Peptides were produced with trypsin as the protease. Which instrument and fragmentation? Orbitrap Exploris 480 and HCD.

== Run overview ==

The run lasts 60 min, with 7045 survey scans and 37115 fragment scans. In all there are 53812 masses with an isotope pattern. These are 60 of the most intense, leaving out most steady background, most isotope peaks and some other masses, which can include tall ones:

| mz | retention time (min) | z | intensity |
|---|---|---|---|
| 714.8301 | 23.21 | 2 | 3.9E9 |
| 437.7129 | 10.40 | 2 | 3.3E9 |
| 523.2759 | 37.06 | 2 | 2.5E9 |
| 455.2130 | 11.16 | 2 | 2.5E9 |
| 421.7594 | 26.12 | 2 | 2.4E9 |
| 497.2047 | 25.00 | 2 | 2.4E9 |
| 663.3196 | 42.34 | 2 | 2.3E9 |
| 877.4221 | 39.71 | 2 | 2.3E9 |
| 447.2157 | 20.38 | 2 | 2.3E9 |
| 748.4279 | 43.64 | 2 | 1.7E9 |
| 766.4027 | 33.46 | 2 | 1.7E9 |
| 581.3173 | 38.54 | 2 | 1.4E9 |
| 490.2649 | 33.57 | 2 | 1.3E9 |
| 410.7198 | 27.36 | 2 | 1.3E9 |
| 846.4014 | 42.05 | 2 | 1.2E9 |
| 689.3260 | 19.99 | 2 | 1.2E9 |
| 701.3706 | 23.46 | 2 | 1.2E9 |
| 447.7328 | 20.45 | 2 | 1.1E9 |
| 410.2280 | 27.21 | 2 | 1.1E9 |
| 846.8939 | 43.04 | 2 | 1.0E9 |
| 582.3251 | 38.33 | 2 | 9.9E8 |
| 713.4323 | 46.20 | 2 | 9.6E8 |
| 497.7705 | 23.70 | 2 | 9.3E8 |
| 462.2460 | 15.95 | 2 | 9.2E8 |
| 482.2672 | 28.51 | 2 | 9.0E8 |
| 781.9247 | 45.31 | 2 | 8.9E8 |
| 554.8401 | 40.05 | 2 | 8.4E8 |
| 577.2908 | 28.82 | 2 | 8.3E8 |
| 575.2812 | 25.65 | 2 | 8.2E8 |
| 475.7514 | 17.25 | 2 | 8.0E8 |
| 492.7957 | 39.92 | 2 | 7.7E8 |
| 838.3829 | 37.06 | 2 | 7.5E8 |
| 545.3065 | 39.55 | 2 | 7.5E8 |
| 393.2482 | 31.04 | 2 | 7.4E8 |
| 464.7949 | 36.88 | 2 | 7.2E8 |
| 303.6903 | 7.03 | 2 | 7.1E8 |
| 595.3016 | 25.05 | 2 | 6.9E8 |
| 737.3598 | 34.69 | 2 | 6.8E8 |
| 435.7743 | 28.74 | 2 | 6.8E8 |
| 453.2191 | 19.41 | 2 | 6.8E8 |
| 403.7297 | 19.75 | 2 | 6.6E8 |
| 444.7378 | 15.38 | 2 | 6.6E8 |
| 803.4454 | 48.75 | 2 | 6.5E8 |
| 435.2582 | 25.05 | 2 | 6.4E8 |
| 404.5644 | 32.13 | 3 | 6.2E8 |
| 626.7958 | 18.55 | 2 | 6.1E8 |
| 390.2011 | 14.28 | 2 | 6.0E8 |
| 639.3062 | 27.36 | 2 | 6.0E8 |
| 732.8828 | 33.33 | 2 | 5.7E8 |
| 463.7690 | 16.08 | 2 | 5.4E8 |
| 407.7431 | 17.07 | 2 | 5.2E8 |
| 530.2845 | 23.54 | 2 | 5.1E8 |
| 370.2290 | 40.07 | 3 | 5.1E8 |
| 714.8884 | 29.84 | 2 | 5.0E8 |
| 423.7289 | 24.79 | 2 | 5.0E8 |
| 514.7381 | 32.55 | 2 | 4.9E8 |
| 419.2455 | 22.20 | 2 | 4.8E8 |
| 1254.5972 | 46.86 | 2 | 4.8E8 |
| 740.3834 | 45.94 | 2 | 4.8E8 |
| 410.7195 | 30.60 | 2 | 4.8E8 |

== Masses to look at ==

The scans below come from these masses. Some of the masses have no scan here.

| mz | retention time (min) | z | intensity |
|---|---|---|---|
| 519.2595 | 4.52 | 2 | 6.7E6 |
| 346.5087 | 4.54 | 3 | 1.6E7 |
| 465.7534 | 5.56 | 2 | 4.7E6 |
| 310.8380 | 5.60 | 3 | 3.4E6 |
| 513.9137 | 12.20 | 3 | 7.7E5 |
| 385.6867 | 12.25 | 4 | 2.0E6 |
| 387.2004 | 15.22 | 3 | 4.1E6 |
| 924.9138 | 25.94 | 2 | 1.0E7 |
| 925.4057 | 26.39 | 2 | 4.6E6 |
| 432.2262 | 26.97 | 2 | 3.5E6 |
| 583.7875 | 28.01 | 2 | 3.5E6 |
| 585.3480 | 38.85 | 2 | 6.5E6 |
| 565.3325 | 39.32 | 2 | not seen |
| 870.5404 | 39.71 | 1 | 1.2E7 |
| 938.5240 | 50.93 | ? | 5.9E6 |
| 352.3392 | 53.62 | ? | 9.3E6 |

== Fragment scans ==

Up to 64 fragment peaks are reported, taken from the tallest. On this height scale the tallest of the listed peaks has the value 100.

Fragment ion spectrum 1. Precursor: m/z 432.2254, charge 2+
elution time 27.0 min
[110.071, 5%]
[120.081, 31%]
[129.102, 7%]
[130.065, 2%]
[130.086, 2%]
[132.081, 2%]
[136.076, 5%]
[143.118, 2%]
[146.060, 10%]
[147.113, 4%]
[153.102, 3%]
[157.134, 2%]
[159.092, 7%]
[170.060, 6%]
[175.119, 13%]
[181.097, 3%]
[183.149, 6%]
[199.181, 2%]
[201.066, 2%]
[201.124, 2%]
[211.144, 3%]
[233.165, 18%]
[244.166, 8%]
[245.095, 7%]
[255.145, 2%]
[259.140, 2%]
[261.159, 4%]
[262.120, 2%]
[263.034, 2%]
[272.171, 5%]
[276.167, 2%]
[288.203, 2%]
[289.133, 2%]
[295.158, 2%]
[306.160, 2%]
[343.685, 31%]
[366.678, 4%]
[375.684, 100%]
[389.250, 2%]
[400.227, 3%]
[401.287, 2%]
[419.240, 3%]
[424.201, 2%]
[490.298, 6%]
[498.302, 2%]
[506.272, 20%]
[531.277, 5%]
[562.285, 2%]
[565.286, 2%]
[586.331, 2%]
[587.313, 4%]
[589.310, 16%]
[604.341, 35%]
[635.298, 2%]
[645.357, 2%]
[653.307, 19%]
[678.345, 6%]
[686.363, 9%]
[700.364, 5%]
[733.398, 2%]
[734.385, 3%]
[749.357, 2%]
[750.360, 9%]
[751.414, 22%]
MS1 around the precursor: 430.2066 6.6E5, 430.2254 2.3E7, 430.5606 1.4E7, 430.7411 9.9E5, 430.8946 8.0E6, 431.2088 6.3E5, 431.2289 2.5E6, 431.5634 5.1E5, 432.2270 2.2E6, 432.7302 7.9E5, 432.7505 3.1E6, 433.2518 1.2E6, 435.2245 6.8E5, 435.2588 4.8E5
Fragment annotation: 120.081 is immonium F, 175.119 is y1, 183.149 is a2, 211.144 is b2, 245.095 is int(PM(ox)), 255.145 is y2-NH3, 272.171 is y2, 343.685 is y6-CH4SO++, 366.678 is y6-H2O++, 375.684 is y6++, 400.227 is p-CH4SO++, 419.240 is y3, 506.272 is y4, 589.310 is y5-CH4SO, 635.298 is y5-H2O, 653.307 is y5, 686.363 is y6-CH4SO, 750.360 is y6
Ranking:
* LPM(ox)SFPR, probability 99%

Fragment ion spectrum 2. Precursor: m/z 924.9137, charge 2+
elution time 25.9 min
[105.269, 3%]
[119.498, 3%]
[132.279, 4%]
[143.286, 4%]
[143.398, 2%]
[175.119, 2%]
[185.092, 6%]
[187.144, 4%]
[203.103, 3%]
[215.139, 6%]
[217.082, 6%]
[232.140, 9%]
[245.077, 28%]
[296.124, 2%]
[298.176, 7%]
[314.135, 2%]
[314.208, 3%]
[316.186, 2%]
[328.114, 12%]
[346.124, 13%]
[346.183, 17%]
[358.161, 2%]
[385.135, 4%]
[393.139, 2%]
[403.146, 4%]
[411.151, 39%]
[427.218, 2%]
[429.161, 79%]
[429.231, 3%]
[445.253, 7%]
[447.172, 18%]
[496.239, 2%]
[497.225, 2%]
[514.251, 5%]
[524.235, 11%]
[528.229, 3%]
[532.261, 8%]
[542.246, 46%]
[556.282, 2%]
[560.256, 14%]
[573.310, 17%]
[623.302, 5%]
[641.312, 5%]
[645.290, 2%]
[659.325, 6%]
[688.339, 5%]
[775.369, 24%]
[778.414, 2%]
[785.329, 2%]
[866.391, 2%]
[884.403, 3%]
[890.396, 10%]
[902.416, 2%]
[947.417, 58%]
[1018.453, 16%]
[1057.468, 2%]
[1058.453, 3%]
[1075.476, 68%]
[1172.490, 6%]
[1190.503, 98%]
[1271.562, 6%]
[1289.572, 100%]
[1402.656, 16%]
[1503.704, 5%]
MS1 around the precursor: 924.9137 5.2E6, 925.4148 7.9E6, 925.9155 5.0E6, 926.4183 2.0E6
Fragment annotation: 175.119 is y1, 185.092 is int(TT-H2O), 187.144 is int(TI-CO), 203.103 is int(TT), 215.139 is int(TI), 217.082 is a2, 232.140 is y2, 245.077 is b2, 298.176 is int(TTI-H2O), 314.208 is int(TIV), 316.186 is int(TTI), 328.114 is b3-H2O, 346.124 is b3, 346.183 is y3, 429.161 is b4-H2O, 429.231 is int(TIVD), 445.253 is y4, 447.172 is b4, 532.261 is a5, 542.246 is b5-H2O, 556.282 is y5-NH3, 560.256 is b5, 573.310 is y5, 641.312 is b6-H2O, 645.290 is y13++, 659.325 is b6, 688.339 is y6, 775.369 is y7, 884.403 is b9-H2O, 890.396 is y8, 902.416 is b9, 947.417 is y9, 1018.453 is y10, 1057.468 is y11-H2O, 1058.453 is y11-NH3, 1075.476 is y11, 1172.490 is y12-H2O, 1190.503 is y12, 1271.562 is y13-H2O, 1289.572 is y13, 1402.656 is y14, 1503.704 is y15
Ranking:
* DETTIVDGAGDSDQVNGR, probability 99%

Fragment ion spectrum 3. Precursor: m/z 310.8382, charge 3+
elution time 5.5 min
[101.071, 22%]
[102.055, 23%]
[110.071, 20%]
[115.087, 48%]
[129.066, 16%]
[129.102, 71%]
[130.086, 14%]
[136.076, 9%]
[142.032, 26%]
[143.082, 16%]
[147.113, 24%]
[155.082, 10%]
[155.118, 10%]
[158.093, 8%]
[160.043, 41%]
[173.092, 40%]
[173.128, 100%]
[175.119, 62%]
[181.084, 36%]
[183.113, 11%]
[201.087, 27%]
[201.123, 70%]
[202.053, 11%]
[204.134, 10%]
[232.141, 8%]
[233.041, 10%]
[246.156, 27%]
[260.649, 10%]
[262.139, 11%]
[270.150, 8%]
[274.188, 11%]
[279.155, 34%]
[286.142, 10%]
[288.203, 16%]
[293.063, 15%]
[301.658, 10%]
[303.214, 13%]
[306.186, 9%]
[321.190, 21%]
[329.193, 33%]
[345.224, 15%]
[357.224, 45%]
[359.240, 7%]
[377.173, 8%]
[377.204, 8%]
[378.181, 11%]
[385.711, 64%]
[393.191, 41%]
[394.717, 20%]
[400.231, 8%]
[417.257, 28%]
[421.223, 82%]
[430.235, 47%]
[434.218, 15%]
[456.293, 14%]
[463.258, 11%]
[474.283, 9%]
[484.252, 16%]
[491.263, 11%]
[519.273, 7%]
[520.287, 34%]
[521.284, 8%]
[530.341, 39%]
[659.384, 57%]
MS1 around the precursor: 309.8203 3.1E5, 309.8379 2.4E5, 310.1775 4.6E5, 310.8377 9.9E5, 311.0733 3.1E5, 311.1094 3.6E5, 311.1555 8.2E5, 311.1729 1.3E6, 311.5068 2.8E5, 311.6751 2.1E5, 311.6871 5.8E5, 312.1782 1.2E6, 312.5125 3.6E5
Fragment annotation: 102.055 is immonium E, 115.087 is a2, 143.082 is b2, 158.093 is y1-NH3, 175.119 is y1, 303.214 is y2, 321.190 is y5-H2O++, 385.711 is y6-H2O++, 394.717 is y6++, 400.231 is y3-NH3, 417.257 is y3, 430.235 is y7++, 530.341 is y4, 659.384 is y5
Ranking:
* AAEELNKR, probability 99%

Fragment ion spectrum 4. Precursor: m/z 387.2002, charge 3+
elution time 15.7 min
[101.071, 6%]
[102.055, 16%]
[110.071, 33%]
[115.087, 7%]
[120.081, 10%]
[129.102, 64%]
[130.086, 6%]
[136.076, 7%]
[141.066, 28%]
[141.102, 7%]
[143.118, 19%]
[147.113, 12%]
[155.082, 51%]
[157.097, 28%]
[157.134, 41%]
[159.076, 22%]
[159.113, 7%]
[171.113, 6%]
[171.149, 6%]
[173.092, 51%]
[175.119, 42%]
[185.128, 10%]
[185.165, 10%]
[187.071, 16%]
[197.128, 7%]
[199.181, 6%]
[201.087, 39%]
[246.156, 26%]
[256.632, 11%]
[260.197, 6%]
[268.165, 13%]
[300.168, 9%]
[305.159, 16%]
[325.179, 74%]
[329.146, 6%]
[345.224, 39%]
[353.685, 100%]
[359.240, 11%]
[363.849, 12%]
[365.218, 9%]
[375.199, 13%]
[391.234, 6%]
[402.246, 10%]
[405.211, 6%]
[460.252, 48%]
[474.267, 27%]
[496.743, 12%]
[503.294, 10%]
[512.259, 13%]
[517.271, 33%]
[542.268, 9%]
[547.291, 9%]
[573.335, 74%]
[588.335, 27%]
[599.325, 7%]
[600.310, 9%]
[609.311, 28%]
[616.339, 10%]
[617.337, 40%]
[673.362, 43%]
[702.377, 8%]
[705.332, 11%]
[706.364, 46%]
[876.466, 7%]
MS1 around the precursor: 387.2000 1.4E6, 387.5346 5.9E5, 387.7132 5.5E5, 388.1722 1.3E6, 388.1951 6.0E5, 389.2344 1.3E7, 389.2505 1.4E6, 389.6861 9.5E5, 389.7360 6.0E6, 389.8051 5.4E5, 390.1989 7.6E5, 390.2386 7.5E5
Fragment annotation: 102.055 is immonium E, 110.071 is immonium H, 159.076 is a2, 175.119 is y1, 187.071 is b2, 246.156 is y2, 256.632 is y4++, 268.165 is int(PGL), 305.159 is y5++, 325.179 is y9+++, 353.685 is y6++, 365.218 is int(PGLP), 375.199 is y3, 512.259 is y4, 609.311 is y5, 706.364 is y6, 876.466 is y8
Ranking:
* ADPGLPPHEAR, probability 99%

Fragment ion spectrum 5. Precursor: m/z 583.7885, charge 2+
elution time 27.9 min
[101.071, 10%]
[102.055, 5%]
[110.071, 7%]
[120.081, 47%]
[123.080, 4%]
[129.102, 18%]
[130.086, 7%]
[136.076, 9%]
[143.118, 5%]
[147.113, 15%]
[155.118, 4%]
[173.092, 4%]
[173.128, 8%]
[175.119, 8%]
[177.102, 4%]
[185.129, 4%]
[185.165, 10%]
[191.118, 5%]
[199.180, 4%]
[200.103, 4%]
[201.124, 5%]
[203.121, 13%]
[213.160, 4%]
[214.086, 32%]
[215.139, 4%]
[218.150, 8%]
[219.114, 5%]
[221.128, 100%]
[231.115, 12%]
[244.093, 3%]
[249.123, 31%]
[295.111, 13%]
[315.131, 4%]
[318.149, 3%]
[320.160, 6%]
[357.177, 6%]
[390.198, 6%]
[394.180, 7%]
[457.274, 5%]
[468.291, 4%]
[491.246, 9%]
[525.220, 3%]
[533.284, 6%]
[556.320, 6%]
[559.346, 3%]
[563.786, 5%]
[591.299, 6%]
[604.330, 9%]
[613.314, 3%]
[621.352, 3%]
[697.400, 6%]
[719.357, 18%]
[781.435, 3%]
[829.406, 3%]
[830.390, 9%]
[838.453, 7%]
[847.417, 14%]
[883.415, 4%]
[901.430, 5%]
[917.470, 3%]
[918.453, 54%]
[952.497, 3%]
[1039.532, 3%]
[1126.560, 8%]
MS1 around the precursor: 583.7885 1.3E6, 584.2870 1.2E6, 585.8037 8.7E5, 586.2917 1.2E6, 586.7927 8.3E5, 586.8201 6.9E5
Fragment annotation: 101.071 is immonium Q, 120.081 is immonium F, 129.102 is y1-H2O, 130.086 is y1-NH3, 147.113 is y1, 191.118 is int(FA-CO), 200.103 is int(AQ), 215.139 is int(LT), 219.114 is int(FA), 221.128 is a2, 231.115 is b2-H2O, 244.093 is int(QD), 249.123 is b2, 315.131 is int(AQD), 320.160 is b3, 357.177 is int(QDL), 390.198 is y3, 491.246 is y4, 604.330 is y5, 719.357 is y6, 829.406 is y7-H2O, 830.390 is y7-NH3, 847.417 is y7, 901.430 is y8-NH3, 918.453 is y8
Ranking:
* TFAQDLTNQ(deam)K, probability 85%
* TFAQDLTN(deam)QK, probability 15%
The site of the modification is ambiguous.

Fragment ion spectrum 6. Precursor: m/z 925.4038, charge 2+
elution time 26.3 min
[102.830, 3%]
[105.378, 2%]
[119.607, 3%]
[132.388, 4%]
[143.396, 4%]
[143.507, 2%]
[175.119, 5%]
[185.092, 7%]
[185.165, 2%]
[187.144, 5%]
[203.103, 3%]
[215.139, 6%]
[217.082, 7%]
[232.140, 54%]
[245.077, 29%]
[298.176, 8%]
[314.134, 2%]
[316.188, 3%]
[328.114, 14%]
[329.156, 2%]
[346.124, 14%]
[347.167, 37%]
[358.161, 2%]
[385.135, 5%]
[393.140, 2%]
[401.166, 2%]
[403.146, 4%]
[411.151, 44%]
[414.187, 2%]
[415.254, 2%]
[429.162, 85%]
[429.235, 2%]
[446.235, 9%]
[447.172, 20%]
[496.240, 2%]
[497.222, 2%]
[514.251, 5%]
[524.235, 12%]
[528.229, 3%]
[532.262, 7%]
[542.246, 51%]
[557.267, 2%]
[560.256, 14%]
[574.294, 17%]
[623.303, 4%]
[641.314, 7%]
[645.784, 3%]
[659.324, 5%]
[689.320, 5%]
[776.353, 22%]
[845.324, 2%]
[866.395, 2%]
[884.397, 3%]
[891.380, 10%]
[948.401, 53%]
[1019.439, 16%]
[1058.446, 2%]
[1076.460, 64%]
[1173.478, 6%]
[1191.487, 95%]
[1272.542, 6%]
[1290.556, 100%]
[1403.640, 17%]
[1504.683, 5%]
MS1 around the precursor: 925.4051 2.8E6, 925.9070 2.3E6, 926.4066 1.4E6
Compared with scan 2, this peptide measures about 0.98 Da heavier. Shared peaks include that scan's b2, b3, b4, b5, b6, y1 and y2. Shifted by that mass: scan 2's y3 to 347.167, y4 to 446.235, y5 to 574.294, y6 to 689.320, y7 to 776.353.
Fragment annotation: 175.119 is y1, 185.092 is int(TT-H2O), 187.144 is int(TI-CO), 203.103 is int(TT), 215.139 is int(TI), 217.082 is a2, 232.140 is y2, 245.077 is b2, 298.176 is int(TTI-H2O), 316.188 is int(TTI), 328.114 is b3-H2O, 329.156 is y3-H2O, 346.124 is b3, 347.167 is y3, 415.254 is int(TTIV), 429.162 is b4-H2O, 429.235 is int(TIVD), 446.235 is y4, 447.172 is b4, 532.262 is a5, 542.246 is b5-H2O, 557.267 is y5-NH3, 560.256 is b5, 574.294 is y5, 641.314 is b6-H2O, 645.784 is y13++, 659.324 is b6, 689.320 is y6, 776.353 is y7, 884.397 is b9-H2O, 891.380 is y8, 948.401 is y9, 1019.439 is y10, 1058.446 is y11-H2O, 1076.460 is y11, 1173.478 is y12-H2O, 1191.487 is y12, 1272.542 is y13-H2O, 1290.556 is y13, 1403.640 is y14, 1504.683 is y15
Ranking:
* DETTIVDGAGDSDQVN(deam)GR, probability 99%

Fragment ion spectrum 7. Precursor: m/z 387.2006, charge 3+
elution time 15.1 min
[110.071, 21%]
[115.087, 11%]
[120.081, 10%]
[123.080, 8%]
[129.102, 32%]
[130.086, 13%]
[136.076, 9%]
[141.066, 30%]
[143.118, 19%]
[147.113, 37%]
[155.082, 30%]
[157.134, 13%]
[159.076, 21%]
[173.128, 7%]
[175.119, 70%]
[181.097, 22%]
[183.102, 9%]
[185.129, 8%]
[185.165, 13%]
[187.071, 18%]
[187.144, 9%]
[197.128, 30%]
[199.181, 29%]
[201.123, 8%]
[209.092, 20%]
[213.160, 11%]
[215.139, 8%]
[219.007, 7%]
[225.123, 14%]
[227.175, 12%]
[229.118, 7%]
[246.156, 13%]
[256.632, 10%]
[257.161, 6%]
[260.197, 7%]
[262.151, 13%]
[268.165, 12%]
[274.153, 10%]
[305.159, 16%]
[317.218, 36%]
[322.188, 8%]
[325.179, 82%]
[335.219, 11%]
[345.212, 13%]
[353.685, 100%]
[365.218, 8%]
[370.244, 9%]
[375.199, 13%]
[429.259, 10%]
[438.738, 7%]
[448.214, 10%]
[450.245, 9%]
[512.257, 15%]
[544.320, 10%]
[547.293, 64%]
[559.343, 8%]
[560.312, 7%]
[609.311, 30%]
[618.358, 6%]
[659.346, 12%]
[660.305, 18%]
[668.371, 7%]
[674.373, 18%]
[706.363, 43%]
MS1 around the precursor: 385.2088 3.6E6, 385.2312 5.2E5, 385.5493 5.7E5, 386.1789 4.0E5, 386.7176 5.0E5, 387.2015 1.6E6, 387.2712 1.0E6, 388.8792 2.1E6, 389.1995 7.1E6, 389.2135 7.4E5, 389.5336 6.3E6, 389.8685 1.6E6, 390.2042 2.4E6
The same precursor as scan 4. Shared peaks include scan 4's y3, y4, y4++, y5, y5++, y6, y6++ and y9+++.
Fragment annotation: 110.071 is immonium H, 159.076 is a2, 175.119 is y1, 187.071 is b2, 246.156 is y2, 256.632 is y4++, 268.165 is int(PGL), 305.159 is y5++, 325.179 is y9+++, 353.685 is y6++, 365.218 is int(PGLP), 375.199 is y3, 438.738 is y8++, 512.257 is y4, 609.311 is y5, 706.363 is y6
Ranking:
* ADPGLPPHEAR, probability 99%

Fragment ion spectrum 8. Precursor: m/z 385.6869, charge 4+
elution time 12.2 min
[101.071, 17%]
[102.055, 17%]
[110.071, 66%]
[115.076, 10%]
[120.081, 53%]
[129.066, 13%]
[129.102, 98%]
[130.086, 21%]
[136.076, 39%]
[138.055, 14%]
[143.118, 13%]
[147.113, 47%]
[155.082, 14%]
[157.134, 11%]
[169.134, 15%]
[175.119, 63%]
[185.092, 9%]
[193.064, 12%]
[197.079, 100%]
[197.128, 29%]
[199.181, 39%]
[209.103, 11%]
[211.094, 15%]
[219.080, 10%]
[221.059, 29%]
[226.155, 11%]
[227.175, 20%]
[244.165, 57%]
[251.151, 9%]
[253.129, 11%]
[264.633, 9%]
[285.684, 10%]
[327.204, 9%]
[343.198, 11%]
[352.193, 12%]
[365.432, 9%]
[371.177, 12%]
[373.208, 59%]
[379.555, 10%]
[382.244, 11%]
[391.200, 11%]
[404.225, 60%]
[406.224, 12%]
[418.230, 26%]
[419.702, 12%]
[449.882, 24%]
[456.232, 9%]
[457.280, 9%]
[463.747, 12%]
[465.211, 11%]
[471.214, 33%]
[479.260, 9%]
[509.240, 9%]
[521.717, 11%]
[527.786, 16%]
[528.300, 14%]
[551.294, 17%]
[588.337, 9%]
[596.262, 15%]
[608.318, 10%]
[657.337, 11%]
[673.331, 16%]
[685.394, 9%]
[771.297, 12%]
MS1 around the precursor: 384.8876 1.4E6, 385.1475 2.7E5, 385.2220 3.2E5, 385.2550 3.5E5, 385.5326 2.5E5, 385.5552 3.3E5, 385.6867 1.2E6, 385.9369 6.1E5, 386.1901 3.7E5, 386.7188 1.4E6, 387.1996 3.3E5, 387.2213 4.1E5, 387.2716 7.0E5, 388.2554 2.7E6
Fragment annotation: 102.055 is immonium E, 110.071 is immonium H, 129.102 is y1-H2O, 130.086 is y1-NH3, 136.076 is immonium Y, 147.113 is y1, 226.155 is b2, 244.165 is y2, 264.633 is y4++, 327.204 is y3-CH4SO, 391.200 is y3, 465.211 is b11+++, 471.214 is y11+++, 771.297 is int(PDHYEE)
Ranking:
* KPDHYEEIHM(ox)PK, probability 99%

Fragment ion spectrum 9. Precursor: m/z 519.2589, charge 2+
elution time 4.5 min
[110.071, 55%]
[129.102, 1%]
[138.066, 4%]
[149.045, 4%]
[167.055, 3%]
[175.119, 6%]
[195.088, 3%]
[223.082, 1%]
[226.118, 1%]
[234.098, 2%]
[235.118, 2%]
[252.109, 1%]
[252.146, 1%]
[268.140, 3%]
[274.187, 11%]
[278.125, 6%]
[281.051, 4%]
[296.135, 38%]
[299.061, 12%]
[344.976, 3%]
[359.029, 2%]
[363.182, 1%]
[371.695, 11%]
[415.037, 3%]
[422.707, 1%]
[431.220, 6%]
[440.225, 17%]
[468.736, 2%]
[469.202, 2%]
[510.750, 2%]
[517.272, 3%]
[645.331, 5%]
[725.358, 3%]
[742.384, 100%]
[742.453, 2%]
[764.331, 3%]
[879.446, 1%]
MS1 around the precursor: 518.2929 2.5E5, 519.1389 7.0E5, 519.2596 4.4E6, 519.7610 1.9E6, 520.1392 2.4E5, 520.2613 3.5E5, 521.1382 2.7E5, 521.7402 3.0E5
Fragment annotation: 110.071 is immonium H, 175.119 is y1, 195.088 is int(GH), 226.118 is int(PQ), 235.118 is int(HP), 268.140 is a3, 274.187 is y2, 278.125 is b3-H2O, 296.135 is b3, 363.182 is y6-NH3++, 371.695 is y6++, 431.220 is y7-H2O++, 440.225 is y7++, 468.736 is y8++, 469.202 is int(PQNE), 510.750 is p-NH3++, 517.272 is y4, 645.331 is y5, 725.358 is y6-NH3, 742.384 is y6, 764.331 is b7, 879.446 is y7
Ranking:
* TGHPQNEVR, probability 99%

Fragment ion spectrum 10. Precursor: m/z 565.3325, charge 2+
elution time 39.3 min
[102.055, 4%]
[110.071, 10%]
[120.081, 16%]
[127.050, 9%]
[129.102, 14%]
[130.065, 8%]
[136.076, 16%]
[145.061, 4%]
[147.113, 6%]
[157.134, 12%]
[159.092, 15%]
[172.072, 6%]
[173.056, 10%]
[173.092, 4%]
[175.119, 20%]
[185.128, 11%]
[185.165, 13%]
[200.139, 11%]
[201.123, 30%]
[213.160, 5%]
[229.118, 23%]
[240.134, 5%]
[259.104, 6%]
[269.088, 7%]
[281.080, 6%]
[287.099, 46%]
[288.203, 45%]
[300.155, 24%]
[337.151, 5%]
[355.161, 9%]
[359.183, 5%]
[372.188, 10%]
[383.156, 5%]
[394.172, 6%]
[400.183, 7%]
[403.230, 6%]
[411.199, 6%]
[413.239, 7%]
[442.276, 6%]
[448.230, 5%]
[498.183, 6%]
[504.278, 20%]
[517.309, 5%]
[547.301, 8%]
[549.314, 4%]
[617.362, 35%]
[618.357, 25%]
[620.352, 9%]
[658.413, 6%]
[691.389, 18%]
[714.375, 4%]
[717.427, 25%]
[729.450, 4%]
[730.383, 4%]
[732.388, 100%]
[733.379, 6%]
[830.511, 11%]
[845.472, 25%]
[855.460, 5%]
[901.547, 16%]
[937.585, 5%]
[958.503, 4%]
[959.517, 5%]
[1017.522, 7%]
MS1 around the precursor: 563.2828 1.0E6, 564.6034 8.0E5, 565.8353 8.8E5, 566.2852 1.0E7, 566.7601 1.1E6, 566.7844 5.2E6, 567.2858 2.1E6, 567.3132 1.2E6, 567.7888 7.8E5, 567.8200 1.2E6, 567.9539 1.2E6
Fragment annotation: 175.119 is y1, 201.123 is a2, 229.118 is b2, 300.155 is b3, 413.239 is b4, 442.276 is y9-H2O++, 517.309 is y5, 618.357 is y6, 717.427 is y7, 830.511 is y8, 901.547 is y9
Ranking:
* DIALVTTAVAR, probability 99%

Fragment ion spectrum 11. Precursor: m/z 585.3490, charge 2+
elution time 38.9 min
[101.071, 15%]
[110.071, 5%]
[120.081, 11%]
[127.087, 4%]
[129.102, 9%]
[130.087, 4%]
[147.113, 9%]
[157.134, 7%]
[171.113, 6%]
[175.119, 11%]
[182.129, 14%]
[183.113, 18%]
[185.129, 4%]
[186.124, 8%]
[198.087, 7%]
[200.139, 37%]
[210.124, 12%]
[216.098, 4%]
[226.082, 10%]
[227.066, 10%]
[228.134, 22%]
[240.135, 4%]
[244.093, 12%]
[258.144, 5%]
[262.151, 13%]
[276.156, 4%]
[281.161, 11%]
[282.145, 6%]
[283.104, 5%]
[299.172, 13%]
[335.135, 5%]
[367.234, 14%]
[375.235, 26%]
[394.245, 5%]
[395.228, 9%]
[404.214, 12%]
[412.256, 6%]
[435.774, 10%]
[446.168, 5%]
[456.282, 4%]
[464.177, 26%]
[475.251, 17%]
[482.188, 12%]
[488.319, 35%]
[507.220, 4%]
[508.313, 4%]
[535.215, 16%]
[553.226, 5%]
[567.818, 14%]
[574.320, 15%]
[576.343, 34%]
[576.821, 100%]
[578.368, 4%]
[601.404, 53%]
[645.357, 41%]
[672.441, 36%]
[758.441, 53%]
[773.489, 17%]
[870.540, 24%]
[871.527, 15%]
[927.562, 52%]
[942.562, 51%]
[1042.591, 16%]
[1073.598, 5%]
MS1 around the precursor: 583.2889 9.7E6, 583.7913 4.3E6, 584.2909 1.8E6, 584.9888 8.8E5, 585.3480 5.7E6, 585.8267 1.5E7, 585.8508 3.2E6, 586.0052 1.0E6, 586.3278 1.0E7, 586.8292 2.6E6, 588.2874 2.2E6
Fragment annotation: 101.071 is a1, 129.102 is y1-H2O, 130.087 is y1-NH3, 147.113 is y1, 200.139 is a2, 210.124 is b2-H2O, 228.134 is b2, 258.144 is y2-H2O, 276.156 is y2, 281.161 is b3-H2O, 282.145 is b3-NH3, 299.172 is b3, 394.245 is b4-H2O, 395.228 is b4-NH3, 404.214 is y4, 412.256 is b4, 475.251 is y5, 508.313 is b5-NH3, 574.320 is y6, 576.343 is p-H2O++, 578.368 is b6-H2O, 645.357 is y7, 758.441 is y8, 871.527 is y9, 942.562 is y10
Ranking:
* QVAILAVAGAEK, probability 99%
Apparently also in the isolation window: QDGPTALILSR [z=2] - 175.119 is y1, 244.093 is b2, 262.151 is y2, 375.235 is y3, 488.319 is y4, 601.404 is y5, 672.441 is y6, 773.489 is y7, 870.540 is y8, 927.562 is y9, 1042.591 is y10

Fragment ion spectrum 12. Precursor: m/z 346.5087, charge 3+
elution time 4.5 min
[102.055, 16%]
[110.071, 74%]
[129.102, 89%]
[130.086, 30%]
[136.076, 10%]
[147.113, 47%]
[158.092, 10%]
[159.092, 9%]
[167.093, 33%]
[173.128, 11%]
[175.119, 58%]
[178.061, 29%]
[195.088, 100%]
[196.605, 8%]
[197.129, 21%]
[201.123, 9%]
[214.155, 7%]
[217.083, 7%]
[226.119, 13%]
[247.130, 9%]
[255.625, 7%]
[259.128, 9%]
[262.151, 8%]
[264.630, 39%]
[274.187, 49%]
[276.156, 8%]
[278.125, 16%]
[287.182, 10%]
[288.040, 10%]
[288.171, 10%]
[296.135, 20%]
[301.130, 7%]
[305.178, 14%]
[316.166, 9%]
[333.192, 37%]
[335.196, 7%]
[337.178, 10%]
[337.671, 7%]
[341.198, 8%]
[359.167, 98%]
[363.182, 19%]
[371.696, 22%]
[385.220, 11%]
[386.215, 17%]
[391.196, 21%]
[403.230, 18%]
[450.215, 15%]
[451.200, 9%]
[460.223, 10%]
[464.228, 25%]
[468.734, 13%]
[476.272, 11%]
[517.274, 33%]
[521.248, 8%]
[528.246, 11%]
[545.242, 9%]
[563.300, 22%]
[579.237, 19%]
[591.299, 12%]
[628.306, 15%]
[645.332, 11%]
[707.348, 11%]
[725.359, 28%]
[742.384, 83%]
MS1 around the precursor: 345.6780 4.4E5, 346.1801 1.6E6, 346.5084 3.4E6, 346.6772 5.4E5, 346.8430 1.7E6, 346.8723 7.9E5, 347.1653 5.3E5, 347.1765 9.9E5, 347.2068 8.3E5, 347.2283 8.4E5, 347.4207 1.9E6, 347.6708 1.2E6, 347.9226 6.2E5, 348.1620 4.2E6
Same neutral mass as scan 9, at another charge and at about the same time. Shared peaks include scan 9's b3, y1, y2, y4, y5, y6, y6++ and y8++.
Fragment annotation: 102.055 is immonium E, 110.071 is immonium H, 158.092 is y1-NH3, 175.119 is y1, 274.187 is y2, 278.125 is b3-H2O, 296.135 is b3, 363.182 is y6-NH3++, 371.696 is y6++, 385.220 is y3-H2O, 403.230 is y3, 460.223 is y8-NH3++, 468.734 is y8++, 517.274 is y4, 521.248 is b5, 628.306 is y5-NH3, 645.332 is y5, 725.359 is y6-NH3, 742.384 is y6
Ranking:
* TGHPQNEVR, probability 99%

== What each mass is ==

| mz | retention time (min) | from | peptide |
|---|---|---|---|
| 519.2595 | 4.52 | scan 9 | TGHPQNEVR |
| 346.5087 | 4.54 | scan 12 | TGHPQNEVR |
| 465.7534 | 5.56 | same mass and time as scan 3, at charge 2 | AAEELNKR |
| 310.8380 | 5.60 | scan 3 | AAEELNKR |
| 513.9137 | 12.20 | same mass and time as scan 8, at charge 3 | KPDHYEEIHM(ox)PK |
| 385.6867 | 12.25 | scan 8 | KPDHYEEIHM(ox)PK |
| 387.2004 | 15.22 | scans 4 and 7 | ADPGLPPHEAR |
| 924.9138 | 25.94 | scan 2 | DETTIVDGAGDSDQVNGR |
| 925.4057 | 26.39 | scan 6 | DETTIVDGAGDSDQVN(deam)GR |
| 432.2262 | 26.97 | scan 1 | LPM(ox)SFPR |
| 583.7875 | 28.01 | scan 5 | TFAQDLTNQ(deam)K (site uncertain) |
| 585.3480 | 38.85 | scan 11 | QVAILAVAGAEK |
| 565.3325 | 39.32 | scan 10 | DIALVTTAVAR |
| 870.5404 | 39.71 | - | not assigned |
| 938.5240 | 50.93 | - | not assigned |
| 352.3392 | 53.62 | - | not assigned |